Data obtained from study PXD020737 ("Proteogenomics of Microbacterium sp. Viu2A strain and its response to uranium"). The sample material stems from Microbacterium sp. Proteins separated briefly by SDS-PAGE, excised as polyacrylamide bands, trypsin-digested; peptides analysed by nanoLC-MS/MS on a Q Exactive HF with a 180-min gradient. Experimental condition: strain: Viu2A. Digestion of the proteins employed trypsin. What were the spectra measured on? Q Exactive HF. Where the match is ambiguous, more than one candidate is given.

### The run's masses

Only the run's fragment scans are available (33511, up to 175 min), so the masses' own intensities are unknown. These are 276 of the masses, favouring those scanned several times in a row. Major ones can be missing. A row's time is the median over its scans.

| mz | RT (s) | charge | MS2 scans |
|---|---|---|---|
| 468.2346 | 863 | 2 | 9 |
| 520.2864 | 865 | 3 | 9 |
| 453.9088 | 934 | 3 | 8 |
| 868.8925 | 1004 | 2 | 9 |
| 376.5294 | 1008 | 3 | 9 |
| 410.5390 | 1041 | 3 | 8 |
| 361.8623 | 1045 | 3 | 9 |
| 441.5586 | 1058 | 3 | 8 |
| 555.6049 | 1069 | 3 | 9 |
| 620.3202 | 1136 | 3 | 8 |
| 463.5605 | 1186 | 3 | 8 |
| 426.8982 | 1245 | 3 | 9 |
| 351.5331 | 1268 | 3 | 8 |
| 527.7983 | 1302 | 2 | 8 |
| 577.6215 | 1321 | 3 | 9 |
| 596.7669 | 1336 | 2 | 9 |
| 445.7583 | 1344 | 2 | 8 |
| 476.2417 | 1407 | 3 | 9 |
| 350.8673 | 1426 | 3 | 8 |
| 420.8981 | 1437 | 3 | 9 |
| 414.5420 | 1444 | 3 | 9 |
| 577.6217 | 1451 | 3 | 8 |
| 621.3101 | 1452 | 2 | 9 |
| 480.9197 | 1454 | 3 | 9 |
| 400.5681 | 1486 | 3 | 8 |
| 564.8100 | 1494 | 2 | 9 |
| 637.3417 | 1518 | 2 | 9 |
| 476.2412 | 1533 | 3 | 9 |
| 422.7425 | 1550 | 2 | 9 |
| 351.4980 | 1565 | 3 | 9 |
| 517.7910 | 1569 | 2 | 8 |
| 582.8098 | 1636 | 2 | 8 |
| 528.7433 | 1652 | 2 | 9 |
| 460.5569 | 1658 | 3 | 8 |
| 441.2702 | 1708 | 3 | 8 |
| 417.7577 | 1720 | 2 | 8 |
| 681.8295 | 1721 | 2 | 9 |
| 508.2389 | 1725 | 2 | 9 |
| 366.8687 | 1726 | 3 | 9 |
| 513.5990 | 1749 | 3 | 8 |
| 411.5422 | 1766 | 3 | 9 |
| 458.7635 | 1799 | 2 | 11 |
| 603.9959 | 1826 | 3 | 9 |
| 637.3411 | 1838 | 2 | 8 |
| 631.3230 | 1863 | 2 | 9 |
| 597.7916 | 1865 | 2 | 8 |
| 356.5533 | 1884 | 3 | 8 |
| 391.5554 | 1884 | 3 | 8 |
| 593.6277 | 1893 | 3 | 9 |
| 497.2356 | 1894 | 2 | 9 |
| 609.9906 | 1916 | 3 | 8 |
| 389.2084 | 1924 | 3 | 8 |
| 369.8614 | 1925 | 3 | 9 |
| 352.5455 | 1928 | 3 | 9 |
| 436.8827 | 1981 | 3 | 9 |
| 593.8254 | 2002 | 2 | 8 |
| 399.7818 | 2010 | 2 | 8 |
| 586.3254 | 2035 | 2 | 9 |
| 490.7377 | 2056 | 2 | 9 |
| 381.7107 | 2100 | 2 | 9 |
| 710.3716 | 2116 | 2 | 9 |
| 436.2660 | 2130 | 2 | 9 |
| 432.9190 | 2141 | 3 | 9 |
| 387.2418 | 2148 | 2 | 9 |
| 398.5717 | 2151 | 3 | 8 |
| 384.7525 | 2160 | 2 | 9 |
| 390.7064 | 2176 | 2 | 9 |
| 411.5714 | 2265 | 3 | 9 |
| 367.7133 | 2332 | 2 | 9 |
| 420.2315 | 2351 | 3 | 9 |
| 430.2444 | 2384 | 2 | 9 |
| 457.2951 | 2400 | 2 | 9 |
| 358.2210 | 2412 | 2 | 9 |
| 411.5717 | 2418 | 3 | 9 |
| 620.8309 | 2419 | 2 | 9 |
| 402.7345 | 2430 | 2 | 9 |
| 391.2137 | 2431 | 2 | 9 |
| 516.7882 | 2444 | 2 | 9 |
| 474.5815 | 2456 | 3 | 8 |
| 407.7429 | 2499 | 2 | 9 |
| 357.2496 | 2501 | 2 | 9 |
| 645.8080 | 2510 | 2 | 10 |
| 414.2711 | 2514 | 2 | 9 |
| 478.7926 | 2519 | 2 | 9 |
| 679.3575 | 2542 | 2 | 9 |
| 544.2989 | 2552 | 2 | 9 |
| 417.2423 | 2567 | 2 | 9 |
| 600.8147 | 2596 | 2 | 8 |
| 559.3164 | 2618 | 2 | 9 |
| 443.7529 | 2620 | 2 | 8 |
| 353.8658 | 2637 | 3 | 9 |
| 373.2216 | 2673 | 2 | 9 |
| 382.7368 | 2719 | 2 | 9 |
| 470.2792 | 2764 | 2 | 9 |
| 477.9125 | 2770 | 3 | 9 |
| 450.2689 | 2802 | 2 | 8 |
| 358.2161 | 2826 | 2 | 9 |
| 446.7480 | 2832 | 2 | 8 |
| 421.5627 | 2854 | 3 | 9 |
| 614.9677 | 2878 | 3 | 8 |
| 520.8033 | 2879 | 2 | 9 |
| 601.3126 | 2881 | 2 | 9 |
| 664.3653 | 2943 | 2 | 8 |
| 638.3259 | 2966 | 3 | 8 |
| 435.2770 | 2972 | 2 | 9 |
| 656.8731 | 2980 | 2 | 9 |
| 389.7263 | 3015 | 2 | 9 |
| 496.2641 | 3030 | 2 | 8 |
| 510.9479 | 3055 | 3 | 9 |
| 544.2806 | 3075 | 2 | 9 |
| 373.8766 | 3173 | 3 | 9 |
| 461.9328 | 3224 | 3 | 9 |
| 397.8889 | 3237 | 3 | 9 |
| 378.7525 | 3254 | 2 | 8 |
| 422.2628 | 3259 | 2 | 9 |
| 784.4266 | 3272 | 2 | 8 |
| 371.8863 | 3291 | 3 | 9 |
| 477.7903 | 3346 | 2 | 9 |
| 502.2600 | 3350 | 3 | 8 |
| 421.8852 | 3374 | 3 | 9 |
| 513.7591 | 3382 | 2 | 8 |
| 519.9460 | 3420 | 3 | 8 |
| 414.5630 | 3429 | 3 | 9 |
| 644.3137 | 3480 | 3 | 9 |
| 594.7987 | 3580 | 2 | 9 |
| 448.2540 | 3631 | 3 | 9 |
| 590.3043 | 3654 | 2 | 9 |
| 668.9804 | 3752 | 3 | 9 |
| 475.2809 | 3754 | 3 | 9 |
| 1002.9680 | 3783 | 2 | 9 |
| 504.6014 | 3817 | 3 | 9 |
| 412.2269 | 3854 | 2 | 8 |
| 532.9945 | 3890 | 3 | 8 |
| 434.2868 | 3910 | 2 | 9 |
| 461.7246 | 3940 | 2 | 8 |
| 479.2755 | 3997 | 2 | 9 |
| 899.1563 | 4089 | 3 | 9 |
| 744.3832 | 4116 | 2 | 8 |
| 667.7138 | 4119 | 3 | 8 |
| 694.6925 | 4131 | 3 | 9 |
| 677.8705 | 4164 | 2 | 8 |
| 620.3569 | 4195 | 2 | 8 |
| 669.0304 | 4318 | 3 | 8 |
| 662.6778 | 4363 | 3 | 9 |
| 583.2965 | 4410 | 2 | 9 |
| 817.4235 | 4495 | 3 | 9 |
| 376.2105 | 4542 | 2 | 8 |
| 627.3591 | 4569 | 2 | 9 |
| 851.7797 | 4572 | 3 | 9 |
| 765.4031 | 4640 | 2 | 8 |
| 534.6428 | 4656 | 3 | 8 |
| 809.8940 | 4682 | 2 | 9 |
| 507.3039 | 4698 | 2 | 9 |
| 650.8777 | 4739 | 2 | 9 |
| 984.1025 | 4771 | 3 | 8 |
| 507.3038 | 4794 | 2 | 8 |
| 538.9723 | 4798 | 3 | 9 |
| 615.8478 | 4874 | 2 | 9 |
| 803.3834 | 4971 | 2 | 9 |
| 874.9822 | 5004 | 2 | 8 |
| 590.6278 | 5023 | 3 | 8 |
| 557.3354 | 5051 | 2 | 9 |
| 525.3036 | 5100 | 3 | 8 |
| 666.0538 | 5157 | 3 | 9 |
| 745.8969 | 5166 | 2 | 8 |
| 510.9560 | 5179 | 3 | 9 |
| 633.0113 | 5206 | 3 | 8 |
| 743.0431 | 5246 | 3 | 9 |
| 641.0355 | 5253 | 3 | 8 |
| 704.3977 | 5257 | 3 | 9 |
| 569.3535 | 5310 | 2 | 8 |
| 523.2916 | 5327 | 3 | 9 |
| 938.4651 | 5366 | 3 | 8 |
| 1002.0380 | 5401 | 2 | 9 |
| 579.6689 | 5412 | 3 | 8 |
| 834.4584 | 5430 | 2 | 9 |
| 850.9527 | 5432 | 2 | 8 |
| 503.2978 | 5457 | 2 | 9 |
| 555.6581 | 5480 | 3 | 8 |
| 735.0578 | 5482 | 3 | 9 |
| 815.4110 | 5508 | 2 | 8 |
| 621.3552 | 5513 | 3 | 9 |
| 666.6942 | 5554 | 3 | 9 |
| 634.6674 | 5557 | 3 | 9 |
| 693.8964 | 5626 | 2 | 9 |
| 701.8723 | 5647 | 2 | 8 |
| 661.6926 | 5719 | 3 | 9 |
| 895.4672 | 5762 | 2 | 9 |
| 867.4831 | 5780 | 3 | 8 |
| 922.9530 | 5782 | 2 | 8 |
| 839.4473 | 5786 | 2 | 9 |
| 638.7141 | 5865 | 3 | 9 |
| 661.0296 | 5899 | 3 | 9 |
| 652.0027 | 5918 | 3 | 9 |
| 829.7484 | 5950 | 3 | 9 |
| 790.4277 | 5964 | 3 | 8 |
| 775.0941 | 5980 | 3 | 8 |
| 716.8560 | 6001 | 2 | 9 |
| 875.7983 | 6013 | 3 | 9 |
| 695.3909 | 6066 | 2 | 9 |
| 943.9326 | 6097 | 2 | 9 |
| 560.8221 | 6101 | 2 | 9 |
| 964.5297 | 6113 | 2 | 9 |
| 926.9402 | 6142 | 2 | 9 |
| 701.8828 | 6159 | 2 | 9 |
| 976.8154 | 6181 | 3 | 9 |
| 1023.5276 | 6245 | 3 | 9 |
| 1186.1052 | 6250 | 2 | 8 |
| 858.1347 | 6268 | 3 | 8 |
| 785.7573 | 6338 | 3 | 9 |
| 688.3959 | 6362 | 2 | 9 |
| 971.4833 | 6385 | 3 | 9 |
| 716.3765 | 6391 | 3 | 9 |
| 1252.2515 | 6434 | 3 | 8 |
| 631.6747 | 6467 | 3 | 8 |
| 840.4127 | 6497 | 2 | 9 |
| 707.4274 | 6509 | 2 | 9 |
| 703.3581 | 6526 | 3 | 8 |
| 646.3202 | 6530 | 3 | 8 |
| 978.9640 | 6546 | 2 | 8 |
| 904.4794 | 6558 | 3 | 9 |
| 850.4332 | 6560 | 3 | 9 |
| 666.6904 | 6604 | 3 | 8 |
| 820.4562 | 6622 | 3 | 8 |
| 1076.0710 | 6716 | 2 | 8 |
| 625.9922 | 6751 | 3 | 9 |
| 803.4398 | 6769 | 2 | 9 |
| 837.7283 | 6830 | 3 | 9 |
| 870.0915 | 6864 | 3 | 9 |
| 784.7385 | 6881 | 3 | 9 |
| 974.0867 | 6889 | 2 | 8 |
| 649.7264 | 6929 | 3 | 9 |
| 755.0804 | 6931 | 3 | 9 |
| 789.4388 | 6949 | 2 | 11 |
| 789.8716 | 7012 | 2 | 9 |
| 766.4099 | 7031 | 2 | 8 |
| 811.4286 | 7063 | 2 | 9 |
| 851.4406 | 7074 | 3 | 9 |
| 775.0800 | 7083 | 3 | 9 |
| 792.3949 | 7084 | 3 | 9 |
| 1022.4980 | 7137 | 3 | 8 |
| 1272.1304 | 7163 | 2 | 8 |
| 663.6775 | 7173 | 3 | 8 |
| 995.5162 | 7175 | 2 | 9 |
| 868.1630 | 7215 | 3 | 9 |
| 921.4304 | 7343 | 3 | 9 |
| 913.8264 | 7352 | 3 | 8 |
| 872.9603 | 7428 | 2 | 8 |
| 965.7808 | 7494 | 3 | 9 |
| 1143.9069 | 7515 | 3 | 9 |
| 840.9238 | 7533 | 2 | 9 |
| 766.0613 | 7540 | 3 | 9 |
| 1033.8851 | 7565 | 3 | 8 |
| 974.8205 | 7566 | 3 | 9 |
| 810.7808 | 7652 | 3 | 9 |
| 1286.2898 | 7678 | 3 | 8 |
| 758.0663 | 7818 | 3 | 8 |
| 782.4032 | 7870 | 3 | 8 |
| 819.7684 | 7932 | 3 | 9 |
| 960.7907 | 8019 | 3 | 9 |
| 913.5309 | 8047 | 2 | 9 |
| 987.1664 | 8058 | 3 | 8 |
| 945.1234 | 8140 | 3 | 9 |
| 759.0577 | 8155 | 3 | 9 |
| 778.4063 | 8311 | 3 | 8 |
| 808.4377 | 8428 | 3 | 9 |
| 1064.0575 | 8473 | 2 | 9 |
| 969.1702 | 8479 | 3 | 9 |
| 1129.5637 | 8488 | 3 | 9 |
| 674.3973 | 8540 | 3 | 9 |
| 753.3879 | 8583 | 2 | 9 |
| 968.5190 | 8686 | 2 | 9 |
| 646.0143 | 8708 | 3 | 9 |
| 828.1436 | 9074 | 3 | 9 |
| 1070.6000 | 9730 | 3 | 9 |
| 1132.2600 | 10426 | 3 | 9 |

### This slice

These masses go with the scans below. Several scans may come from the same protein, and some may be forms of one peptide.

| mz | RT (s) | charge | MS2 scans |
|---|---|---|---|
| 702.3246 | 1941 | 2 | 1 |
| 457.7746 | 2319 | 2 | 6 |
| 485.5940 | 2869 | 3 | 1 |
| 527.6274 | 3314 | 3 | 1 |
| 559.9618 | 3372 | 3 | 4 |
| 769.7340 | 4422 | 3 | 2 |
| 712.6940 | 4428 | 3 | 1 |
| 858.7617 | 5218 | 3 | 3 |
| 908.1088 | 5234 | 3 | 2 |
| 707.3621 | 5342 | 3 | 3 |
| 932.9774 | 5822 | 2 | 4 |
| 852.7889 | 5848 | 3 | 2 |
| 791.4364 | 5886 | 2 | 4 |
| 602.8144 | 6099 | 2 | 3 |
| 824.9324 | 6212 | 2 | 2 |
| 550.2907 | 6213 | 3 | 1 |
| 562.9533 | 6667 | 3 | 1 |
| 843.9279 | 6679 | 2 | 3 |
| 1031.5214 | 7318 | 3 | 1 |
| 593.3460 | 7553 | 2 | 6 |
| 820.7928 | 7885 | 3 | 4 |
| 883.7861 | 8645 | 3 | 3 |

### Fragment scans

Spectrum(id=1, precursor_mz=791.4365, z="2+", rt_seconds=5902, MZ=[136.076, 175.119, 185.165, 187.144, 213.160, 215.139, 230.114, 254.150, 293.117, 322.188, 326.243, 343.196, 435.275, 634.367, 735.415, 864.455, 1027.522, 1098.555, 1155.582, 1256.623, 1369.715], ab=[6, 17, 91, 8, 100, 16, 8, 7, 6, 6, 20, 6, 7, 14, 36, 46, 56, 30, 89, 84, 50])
Interpreted peaks: 175.119 [y1]; 322.188 [y2]; 435.275 [y3]; 634.367 [y5]; 735.415 [y6]; 864.455 [y7]; 1027.522 [y8]; 1098.555 [y9]; 1155.582 [y10]; 1256.623 [y11]; 1369.715 [y12]; 213.160 [b2]; 326.243 [b3]; 185.165 [a2]; 187.144 [int LT-CO]; 215.139 [int LT]; 230.114 [int TGA]; 343.196 [int LTGA]; 136.076 [immonium Y]
Possible identities:
#1 VILTGAYETAQLFR - 0.99

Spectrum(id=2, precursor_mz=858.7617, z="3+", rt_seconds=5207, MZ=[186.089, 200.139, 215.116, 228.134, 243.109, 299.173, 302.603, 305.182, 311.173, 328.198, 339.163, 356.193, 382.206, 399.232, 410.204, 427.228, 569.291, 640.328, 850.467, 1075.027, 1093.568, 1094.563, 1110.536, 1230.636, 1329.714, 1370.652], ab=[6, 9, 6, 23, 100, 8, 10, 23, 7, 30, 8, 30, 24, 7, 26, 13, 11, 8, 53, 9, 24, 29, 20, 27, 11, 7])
Interpreted peaks: 305.182 [y3]; 569.291 [y5]; 640.328 [y6]; 850.467 [y8]; 1093.568 [y10]; 1230.636 [y11]; 1329.714 [y12]; 243.109 [b3]; 356.193 [b4]; 427.228 [b5]; 339.163 [b4-NH3]; 410.204 [b5-NH3]; 215.116 [a3]; 328.198 [a4]; 186.089 [int AN]; 200.139 [int NL-CO]; 228.134 [int NL]; 299.173 [int ANL]; 1094.563 [y10 M+1]
Possible identities:
#1 GANLAMEEVDSKVHGWPLATYGTK - 0.90

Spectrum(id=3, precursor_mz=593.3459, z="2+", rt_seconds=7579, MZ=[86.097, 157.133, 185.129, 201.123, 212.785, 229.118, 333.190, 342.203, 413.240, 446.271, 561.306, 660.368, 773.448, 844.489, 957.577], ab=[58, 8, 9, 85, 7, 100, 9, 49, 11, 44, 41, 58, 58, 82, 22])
Interpreted peaks: 333.190 [y3]; 446.271 [y4]; 561.306 [y5]; 660.368 [y6]; 773.448 [y7]; 844.489 [y8]; 957.577 [y9]; 229.118 [b2]; 342.203 [b3]; 413.240 [b4]; 201.123 [a2]; 157.133 [int LA-CO]; 185.129 [int LA]; 86.097 [immonium L/I]
Possible identities:
#1 DLLALVDLASR - 0.99

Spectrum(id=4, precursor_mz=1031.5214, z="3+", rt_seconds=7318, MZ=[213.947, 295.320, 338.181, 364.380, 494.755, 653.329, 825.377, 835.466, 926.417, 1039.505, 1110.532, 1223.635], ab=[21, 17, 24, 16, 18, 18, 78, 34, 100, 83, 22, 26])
Interpreted peaks: 338.181 [y2]; 653.329 [y5]; 825.377 [y7]; 926.417 [y8]; 1039.505 [y9]; 1110.532 [y10]; 1223.635 [y11]; 835.466 [b8]
Possible identities:
#1 GIALHELTPTTGSLEDAYLALTGDSVEYR - 0.90

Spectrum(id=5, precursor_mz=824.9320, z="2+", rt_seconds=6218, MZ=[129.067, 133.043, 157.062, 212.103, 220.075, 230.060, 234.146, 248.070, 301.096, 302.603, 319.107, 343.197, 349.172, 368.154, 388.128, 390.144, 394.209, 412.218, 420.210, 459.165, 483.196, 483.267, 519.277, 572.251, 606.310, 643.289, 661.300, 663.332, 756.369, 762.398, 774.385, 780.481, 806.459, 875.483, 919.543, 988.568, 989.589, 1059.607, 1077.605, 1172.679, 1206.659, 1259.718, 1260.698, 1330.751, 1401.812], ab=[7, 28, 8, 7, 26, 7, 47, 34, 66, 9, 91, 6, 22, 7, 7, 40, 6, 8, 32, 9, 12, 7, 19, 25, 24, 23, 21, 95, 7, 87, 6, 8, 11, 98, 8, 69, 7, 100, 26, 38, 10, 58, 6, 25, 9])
Interpreted peaks: 234.146 [y2]; 349.172 [y3]; 420.210 [y4]; 519.277 [y5]; 606.310 [y6]; 663.332 [y7]; 762.398 [y8]; 875.483 [y9]; 988.568 [y10]; 1059.607 [y11]; 1172.679 [y12]; 1259.718 [y13]; 1330.751 [y14]; 248.070 [b2]; 319.107 [b3]; 390.144 [b4]; 661.300 [b7]; 774.385 [b8]; 230.060 [b2-H2O]; 301.096 [b3-H2O]; 459.165 [b5-H2O]; 572.251 [b6-H2O]; 643.289 [b7-H2O]; 756.369 [b8-H2O]; 133.043 [a1]; 220.075 [a2]; 343.197 [int AASL]
Possible identities:
#1 C[Carbamidomethyl]SAASLAILVGSVADSK - 0.99

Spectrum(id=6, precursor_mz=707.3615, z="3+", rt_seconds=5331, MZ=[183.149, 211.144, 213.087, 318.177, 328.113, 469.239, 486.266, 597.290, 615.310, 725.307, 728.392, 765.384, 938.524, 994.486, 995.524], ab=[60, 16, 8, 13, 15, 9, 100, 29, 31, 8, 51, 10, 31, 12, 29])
Interpreted peaks: 318.177 [y3]; 486.266 [y5]; 615.310 [y6]; 728.392 [y7]; 938.524 [y9]; 597.290 [b6]; 765.384 [b8]; 994.486 [b10]; 469.239 [y5-NH3]; 183.149 [int LP-CO]; 211.144 [int LP]; 213.087 [int PD]; 328.113 [int PDD]
Possible identities:
#1 VGLPDDPATQMGPIIEPANGK - 0.90

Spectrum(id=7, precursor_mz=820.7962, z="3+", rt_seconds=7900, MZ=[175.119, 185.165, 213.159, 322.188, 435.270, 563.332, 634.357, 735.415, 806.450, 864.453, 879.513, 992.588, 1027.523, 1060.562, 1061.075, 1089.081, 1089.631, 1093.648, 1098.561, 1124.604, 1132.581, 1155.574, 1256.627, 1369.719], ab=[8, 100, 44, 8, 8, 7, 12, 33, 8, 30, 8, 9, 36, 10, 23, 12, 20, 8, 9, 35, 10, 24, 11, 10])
Relative to scan 1, the neutral mass is about 878.51 Da heavier. The peaks in common include that scan's y5, y6, y7, y8, y9, y10, y11 and y12.
Interpreted peaks: 175.119 [y1]; 322.188 [y2]; 435.270 [y3]; 563.332 [y4]; 634.357 [y5]; 735.415 [y6]; 864.453 [y7]; 1027.523 [y8]; 1098.561 [y9]; 1155.574 [y10]; 1256.627 [y11]; 1369.719 [y12]; 1060.562 [y19 2+]; 1089.081 [y20 2+]; 1124.604 [y21 2+]; 213.159 [b2]; 879.513 [b9]; 1061.075 [b21-H2O 2+]; 185.165 [a2]
Possible identities:
#1 LVAGPAVDRVILTGAYETAQLFR - 0.99

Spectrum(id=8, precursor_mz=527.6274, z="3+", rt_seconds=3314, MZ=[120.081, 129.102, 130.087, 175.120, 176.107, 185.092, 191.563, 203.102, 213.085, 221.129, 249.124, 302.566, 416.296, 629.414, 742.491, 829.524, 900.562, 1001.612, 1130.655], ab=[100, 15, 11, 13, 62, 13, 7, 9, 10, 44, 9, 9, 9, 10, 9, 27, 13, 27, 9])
Interpreted peaks: 175.120 [y1]; 416.296 [y3]; 629.414 [y5]; 742.491 [y6]; 829.524 [y7]; 900.562 [y8]; 1001.612 [y9]; 1130.655 [y10]; 249.124 [b2]; 221.129 [a2]; 185.092 [int TT-H2O]; 203.102 [int TT]; 120.081 [immonium F]
Possible identities:
#1 FTTTETASLNVIKR - 0.99

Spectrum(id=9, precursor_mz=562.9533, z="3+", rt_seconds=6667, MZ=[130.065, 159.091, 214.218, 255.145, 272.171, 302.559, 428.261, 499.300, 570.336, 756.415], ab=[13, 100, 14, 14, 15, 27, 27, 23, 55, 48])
Interpreted peaks: 272.171 [y2]; 428.261 [y4]; 499.300 [y5]; 570.336 [y6]; 756.415 [y7]; 255.145 [y2-NH3]; 159.091 [immonium W]
Possible identities:
#1 C[Carbamidomethyl]GAVMVEALWAAGVPR - 0.90

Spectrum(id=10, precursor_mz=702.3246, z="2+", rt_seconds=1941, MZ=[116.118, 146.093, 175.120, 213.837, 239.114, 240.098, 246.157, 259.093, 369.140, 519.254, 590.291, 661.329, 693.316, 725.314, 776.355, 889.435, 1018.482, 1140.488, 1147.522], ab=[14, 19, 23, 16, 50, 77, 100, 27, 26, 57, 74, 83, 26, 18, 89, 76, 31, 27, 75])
Interpreted peaks: 175.120 [y1]; 246.157 [y2]; 519.254 [y5]; 590.291 [y6]; 661.329 [y7]; 776.355 [y8]; 889.435 [y9]; 1018.482 [y10]; 1147.522 [y11]; 239.114 [b2-H2O]; 240.098 [b2-NH3]; 369.140 [b3-NH3]; 725.314 [b6-H2O]; 1140.488 [b11-H2O]; 693.316 [precursor-H2O 2+]; 259.093 [int EE]
Possible identities:
#1 QQEELDAAASDAR - 0.99

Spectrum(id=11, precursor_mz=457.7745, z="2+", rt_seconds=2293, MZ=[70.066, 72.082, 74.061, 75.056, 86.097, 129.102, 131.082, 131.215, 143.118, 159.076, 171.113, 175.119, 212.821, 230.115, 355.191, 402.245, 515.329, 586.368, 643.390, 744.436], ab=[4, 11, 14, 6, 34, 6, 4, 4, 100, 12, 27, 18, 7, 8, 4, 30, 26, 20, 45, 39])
Interpreted peaks: 175.119 [y1]; 402.245 [y3]; 515.329 [y4]; 586.368 [y5]; 643.390 [y6]; 744.436 [y7]; 171.113 [b2]; 143.118 [a2]; 131.082 [int TG-CO]; 159.076 [int TG]; 230.115 [int TGA]; 72.082 [immonium V]; 74.061 [immonium T]; 86.097 [immonium L/I]
Possible identities:
#1 GITGAIVQR - 0.99

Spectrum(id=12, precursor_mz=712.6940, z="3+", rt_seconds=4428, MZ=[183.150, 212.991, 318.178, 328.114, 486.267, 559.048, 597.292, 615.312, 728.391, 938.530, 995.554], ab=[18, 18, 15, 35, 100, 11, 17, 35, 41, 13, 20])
Compared with scan 6, the neutral mass is about 16.00 Da heavier. Recurring here: scan 6's b6, y3, y5, y6, y7 and y9.
Interpreted peaks: 318.178 [y3]; 486.267 [y5]; 615.312 [y6]; 728.391 [y7]; 938.530 [y9]; 995.554 [y10]; 597.292 [b6]; 328.114 [int PDD]
Possible identities:
#1 VGLPDDPATQM[Oxidation]GPIIEPANGK - 0.90

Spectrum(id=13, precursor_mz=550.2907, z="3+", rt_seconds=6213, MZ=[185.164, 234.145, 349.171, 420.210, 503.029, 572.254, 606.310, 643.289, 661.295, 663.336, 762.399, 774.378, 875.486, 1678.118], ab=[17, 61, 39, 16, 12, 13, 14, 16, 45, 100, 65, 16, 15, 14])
Same neutral mass as scan 5, in a different charge state and at about the same time. Recurring here: that scan's b8, y2, y3, y4, y6, y7, y8 and y9.
Interpreted peaks: 234.145 [y2]; 349.171 [y3]; 420.210 [y4]; 606.310 [y6]; 663.336 [y7]; 762.399 [y8]; 875.486 [y9]; 661.295 [b7]; 774.378 [b8]; 572.254 [b6-H2O]; 643.289 [b7-H2O]
Possible identities:
#1 C[Carbamidomethyl]SAASLAILVGSVADSK - 0.99

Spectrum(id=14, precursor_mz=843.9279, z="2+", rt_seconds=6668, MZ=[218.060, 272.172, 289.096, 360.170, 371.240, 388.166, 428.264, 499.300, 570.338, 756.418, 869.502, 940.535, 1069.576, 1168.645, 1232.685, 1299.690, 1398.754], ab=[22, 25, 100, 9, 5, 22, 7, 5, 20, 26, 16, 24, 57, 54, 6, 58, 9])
Same neutral mass as scan 9, in a different charge state and at about the same time. Shared peaks include scan 9's y2, y4, y5, y6 and y7.
Interpreted peaks: 272.172 [y2]; 371.240 [y3]; 428.264 [y4]; 499.300 [y5]; 570.338 [y6]; 756.418 [y7]; 869.502 [y8]; 940.535 [y9]; 1069.576 [y10]; 1168.645 [y11]; 1299.690 [y12]; 1398.754 [y13]; 218.060 [b2]; 289.096 [b3]; 388.166 [b4]; 360.170 [a4]
Possible identities:
#1 C[Carbamidomethyl]GAVMVEALWAAGVPR - 0.99

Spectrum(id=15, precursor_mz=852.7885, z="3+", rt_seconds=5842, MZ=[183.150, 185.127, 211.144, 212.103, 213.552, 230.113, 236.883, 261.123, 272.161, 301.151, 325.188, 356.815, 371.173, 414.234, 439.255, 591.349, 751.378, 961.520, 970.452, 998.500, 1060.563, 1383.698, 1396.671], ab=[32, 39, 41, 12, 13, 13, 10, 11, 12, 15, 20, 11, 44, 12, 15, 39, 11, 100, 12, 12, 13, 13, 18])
Interpreted peaks: 591.349 [y5]; 751.378 [y6]; 961.520 [y8]; 185.127 [b2]; 272.161 [b3]; 414.234 [b5]; 1383.698 [b15]; 325.188 [b4-H2O]; 183.150 [int PL-CO]; 211.144 [int PL]; 212.103 [int ASA-H2O]; 230.113 [int ASA]; 261.123 [int PY]; 301.151 [int ASAA]; 371.173 [int PLC[Carbamidomethyl]]
Possible identities:
#1 LASAALADAAERGDAIVPLC[Carbamidomethyl]PYIAK - 0.90

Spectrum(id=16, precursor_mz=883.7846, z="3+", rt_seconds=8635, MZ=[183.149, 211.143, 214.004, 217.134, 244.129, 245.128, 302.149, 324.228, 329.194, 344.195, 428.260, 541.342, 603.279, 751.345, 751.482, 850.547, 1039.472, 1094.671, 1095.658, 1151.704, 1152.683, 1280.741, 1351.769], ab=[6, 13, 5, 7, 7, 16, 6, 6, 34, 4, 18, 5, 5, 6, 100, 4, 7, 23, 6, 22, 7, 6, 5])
Interpreted peaks: 329.194 [y3]; 428.260 [y4]; 541.342 [y5]; 751.482 [y7]; 850.547 [y8]; 1094.671 [y10]; 1151.704 [y11]; 1280.741 [y12]; 1351.769 [y13]; 244.129 [b3]; 1039.472 [b10]; 603.279 [b6-H2O]; 183.149 [int PL-CO]; 211.143 [int PL]; 217.134 [int PF-CO]; 245.128 [int PF]; 302.149 [int GPF]; 324.228 [int PLI]; 344.195 [int PFV]
Possible identities:
#1 TAAFTEFAEAMQAEGPFVPLIVPGR - 0.90

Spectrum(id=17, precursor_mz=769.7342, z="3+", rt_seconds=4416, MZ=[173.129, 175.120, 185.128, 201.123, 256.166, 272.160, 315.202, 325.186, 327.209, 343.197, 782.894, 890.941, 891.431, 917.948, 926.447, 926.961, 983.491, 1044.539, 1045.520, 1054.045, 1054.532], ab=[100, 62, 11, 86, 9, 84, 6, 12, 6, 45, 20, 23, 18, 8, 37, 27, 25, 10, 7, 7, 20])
Interpreted peaks: 175.120 [y1]; 782.894 [y14 2+]; 890.941 [y16 2+]; 926.447 [y17 2+]; 1054.045 [y20 2+]; 201.123 [b2]; 272.160 [b3]; 343.197 [b4]; 1044.539 [y9-NH3]; 917.948 [y17-NH3 2+]; 1045.520 [y20-NH3 2+]; 325.186 [b4-H2O]; 173.129 [a2]; 315.202 [a4]; 185.128 [int LA]; 256.166 [int LAA]
Possible identities:
#1 SLAALATDEAGFVPGPHRVQDR - 0.90

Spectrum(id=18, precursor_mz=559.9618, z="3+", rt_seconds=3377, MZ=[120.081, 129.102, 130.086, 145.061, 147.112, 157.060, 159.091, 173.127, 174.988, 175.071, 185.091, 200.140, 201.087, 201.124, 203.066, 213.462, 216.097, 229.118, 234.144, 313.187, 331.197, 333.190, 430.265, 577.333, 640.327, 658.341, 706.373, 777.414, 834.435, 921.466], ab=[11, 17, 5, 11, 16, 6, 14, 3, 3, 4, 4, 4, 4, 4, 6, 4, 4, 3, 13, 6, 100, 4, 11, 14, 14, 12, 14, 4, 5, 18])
Interpreted peaks: 147.112 [y1]; 234.144 [y2]; 331.197 [y3]; 430.265 [y4]; 577.333 [y5]; 706.373 [y6]; 777.414 [y7]; 834.435 [y8]; 921.466 [y9]; 200.140 [b2]; 658.341 [b6]; 129.102 [y1-H2O]; 130.086 [y1-NH3]; 313.187 [y3-H2O]; 640.327 [b6-H2O]; 145.061 [int SG]; 173.127 [int TV-CO]; 185.091 [int PS]; 201.087 [int AE]; 201.124 [int TV]; 216.097 [int SGA]; 229.118 [int DL]; 120.081 [immonium F]
Possible identities:
#1 AKDLETVSGAEFVPSK - 0.99

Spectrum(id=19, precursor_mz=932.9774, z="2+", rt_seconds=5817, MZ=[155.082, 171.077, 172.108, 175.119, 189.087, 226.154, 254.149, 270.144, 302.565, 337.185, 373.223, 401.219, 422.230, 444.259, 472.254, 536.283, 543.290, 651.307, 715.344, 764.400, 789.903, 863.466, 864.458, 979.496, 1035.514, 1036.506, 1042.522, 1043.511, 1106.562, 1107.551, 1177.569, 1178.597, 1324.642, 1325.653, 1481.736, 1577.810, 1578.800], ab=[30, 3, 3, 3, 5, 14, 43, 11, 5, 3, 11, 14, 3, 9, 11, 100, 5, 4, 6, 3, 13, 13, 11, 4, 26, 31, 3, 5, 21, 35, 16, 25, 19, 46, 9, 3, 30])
Interpreted peaks: 175.119 [y1]; 536.283 [y4]; 651.307 [y5]; 764.400 [y6]; 863.466 [y7]; 1035.514 [y9]; 1106.562 [y10]; 1177.569 [y11]; 1324.642 [y12]; 1577.810 [y15]; 189.087 [b2]; 171.077 [b2-H2O]; 270.144 [b3-H2O]; 254.149 [int VPG]; 401.219 [int PGVF]; 472.254 [int PGVFA]; 543.290 [int PGVFAA]
Possible identities:
#1 TSVPGVFAAGDVIDPTYR - 0.99

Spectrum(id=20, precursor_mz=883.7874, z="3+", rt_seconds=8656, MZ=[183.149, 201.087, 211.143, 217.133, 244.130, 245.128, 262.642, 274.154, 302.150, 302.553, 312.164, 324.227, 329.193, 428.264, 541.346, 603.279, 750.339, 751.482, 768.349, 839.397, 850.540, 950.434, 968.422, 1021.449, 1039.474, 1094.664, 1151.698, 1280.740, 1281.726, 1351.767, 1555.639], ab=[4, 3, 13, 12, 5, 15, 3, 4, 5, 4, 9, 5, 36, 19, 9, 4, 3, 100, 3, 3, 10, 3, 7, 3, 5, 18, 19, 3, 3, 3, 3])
The same precursor as scan 16 and at about the same time. Recurring here: scan 16's y4, y5, y7, y8, y10, y11, y12 and y13.
Interpreted peaks: 329.193 [y3]; 428.264 [y4]; 541.346 [y5]; 751.482 [y7]; 850.540 [y8]; 1094.664 [y10]; 1151.698 [y11]; 1280.740 [y12]; 1351.767 [y13]; 244.130 [b3]; 768.349 [b7]; 839.397 [b8]; 968.422 [b9]; 1039.474 [b10]; 312.164 [y3-NH3]; 603.279 [b6-H2O]; 750.339 [b7-H2O]; 950.434 [b9-H2O]; 1021.449 [b10-H2O]; 183.149 [int PL-CO]; 201.087 [int AE]; 211.143 [int PL]; 217.133 [int PF-CO]; 245.128 [int PF]; 302.150 [int GPF]; 324.227 [int PLI]
Possible identities:
#1 TAAFTEFAEAMQAEGPFVPLIVPGR - 0.99

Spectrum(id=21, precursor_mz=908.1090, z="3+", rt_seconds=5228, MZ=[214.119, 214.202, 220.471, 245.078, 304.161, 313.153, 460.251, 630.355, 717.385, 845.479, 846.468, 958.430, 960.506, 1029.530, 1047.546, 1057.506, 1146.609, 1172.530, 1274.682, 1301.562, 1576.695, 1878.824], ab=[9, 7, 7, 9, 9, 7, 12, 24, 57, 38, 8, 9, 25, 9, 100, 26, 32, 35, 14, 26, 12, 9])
Interpreted peaks: 304.161 [y2]; 460.251 [y4]; 630.355 [y6]; 717.385 [y7]; 845.479 [y8]; 960.506 [y9]; 1047.546 [y10]; 1146.609 [y11]; 1274.682 [y13]; 214.119 [b3]; 958.430 [b9]; 1057.506 [b10]; 1172.530 [b11]; 1301.562 [b12]; 1576.695 [b15]; 1029.530 [y10-H2O]; 245.078 [int DE]
Possible identities:
#1 AAASDERAWVDEFGAVSDKSGLGVER - 0.99

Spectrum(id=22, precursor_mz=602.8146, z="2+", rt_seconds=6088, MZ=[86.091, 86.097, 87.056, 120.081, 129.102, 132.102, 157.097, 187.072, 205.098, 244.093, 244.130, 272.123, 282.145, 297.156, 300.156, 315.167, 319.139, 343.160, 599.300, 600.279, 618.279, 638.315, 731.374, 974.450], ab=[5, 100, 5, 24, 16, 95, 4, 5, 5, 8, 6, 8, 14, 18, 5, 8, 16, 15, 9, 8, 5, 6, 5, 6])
Interpreted peaks: 132.102 [y1]; 205.098 [b2]; 319.139 [b3]; 618.279 [b6]; 731.374 [b7]; 974.450 [b10]; 600.279 [b6-H2O]; 129.102 [int GV-CO]; 157.097 [int GV]; 187.072 [int AD]; 244.093 [int ADG]; 272.123 [int DGV]; 282.145 [int PTT-H2O]; 300.156 [int PTT]; 343.160 [int ADGV]; 599.300 [int PTTLAD]; 86.097 [immonium L/I]; 87.056 [immonium N]; 120.081 [immonium F]
Possible identities:
#1 FGNPTTLADGVI - 0.99

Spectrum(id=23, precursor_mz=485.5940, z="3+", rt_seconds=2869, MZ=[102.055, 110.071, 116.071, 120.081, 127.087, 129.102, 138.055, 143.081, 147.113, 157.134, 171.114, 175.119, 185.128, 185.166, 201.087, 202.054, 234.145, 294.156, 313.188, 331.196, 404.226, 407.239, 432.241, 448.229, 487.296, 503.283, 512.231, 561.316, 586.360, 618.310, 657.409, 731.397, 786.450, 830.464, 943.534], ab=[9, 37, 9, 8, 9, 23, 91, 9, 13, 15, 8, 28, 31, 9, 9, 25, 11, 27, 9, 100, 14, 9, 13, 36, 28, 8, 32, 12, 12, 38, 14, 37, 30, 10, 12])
Interpreted peaks: 147.113 [y1]; 234.145 [y2]; 331.196 [y3]; 432.241 [y4]; 503.283 [y5]; 618.310 [y6]; 731.397 [y7]; 830.464 [y8]; 943.534 [y9]; 512.231 [b5]; 129.102 [y1-H2O]; 313.188 [y3-H2O]; 448.229 [b5-CH4SO]; 561.316 [b6-CH4SO]; 294.156 [int VGH]; 407.239 [int VGHL]; 110.071 [immonium H]
Possible identities:
#1 AM[Oxidation]VGHLVLDATPSK - 0.99

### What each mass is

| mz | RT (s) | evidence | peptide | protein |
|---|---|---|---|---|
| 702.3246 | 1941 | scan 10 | QQEELDAAASDAR | prfA |
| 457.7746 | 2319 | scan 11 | GITGAIVQR | L-glutamate gamma-semialdehyde dehydrogenase (A0AAD3ZZ11) |
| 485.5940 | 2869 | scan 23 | AM[Oxidation]VGHLVLDATPSK | L-glutamate gamma-semialdehyde dehydrogenase (A0AAD3ZZ11) |
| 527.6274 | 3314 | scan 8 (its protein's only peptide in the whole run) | FTTTETASLNVIKR | nrdR (rests on one peptide) |
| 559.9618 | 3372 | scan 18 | AKDLETVSGAEFVPSK | L-glutamate gamma-semialdehyde dehydrogenase (A0AAD3ZZ11) |
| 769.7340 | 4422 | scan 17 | SLAALATDEAGFVPGPHRVQDR | L-glutamate gamma-semialdehyde dehydrogenase (A0AAD3ZZ11) |
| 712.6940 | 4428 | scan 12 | VGLPDDPATQM[Oxidation]GPIIEPANGK | L-glutamate gamma-semialdehyde dehydrogenase (A0AAD3ZZ11) |
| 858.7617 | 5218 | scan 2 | GANLAMEEVDSKVHGWPLATYGTK | L-glutamate gamma-semialdehyde dehydrogenase (A0AAD3ZZ11) |
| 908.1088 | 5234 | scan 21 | AAASDERAWVDEFGAVSDKSGLGVER | L-glutamate gamma-semialdehyde dehydrogenase (A0AAD3ZZ11) |
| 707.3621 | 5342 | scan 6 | VGLPDDPATQMGPIIEPANGK | L-glutamate gamma-semialdehyde dehydrogenase (A0AAD3ZZ11) |
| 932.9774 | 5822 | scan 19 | TSVPGVFAAGDVIDPTYR | trxB |
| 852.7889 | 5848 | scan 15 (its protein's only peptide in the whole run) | LASAALADAAERGDAIVPLC[Carbamidomethyl]PYIAK | N-acetyltransferase (A0ACD4B729) (rests on one peptide) |
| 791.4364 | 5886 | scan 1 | VILTGAYETAQLFR | L-glutamate gamma-semialdehyde dehydrogenase (A0AAD3ZZ11) |
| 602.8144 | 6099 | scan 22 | FGNPTTLADGVI | L-glutamate gamma-semialdehyde dehydrogenase (A0AAD3ZZ11) |
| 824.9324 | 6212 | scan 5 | C[Carbamidomethyl]SAASLAILVGSVADSK | L-glutamate gamma-semialdehyde dehydrogenase (A0AAD3ZZ11) |
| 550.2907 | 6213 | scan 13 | C[Carbamidomethyl]SAASLAILVGSVADSK | L-glutamate gamma-semialdehyde dehydrogenase (A0AAD3ZZ11) |
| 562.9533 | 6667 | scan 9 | C[Carbamidomethyl]GAVMVEALWAAGVPR | L-glutamate gamma-semialdehyde dehydrogenase (A0AAD3ZZ11) |
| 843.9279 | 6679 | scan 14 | C[Carbamidomethyl]GAVMVEALWAAGVPR | L-glutamate gamma-semialdehyde dehydrogenase (A0AAD3ZZ11) |
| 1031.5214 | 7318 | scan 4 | GIALHELTPTTGSLEDAYLALTGDSVEYR | ABC transporter ATP-binding protein (A0ACD4B3V4) |
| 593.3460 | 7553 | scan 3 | DLLALVDLASR | L-glutamate gamma-semialdehyde dehydrogenase (A0AAD3ZZ11) |
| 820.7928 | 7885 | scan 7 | LVAGPAVDRVILTGAYETAQLFR | L-glutamate gamma-semialdehyde dehydrogenase (A0AAD3ZZ11) |
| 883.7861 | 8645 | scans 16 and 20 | TAAFTEFAEAMQAEGPFVPLIVPGR | ABC transporter substrate-binding protein (A0AAJ5VB64) |

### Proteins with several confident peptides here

- Scans 1, 2, 3, 5, 6, 7, 9, 11, 12, 13, 14, 17, 18, 21, 22 and 23: 13 peptides of L-glutamate gamma-semialdehyde dehydrogenase (F6W70_01005, A0AAD3ZZ11, Microbacterium maritypicum). These scans cover residues 114-127, 293-316, 452-473, 603-618, 658-684, 690-712, 757-773, 788-808, 911-919, 988-1013 and 1145-1156 of its 1156 residues.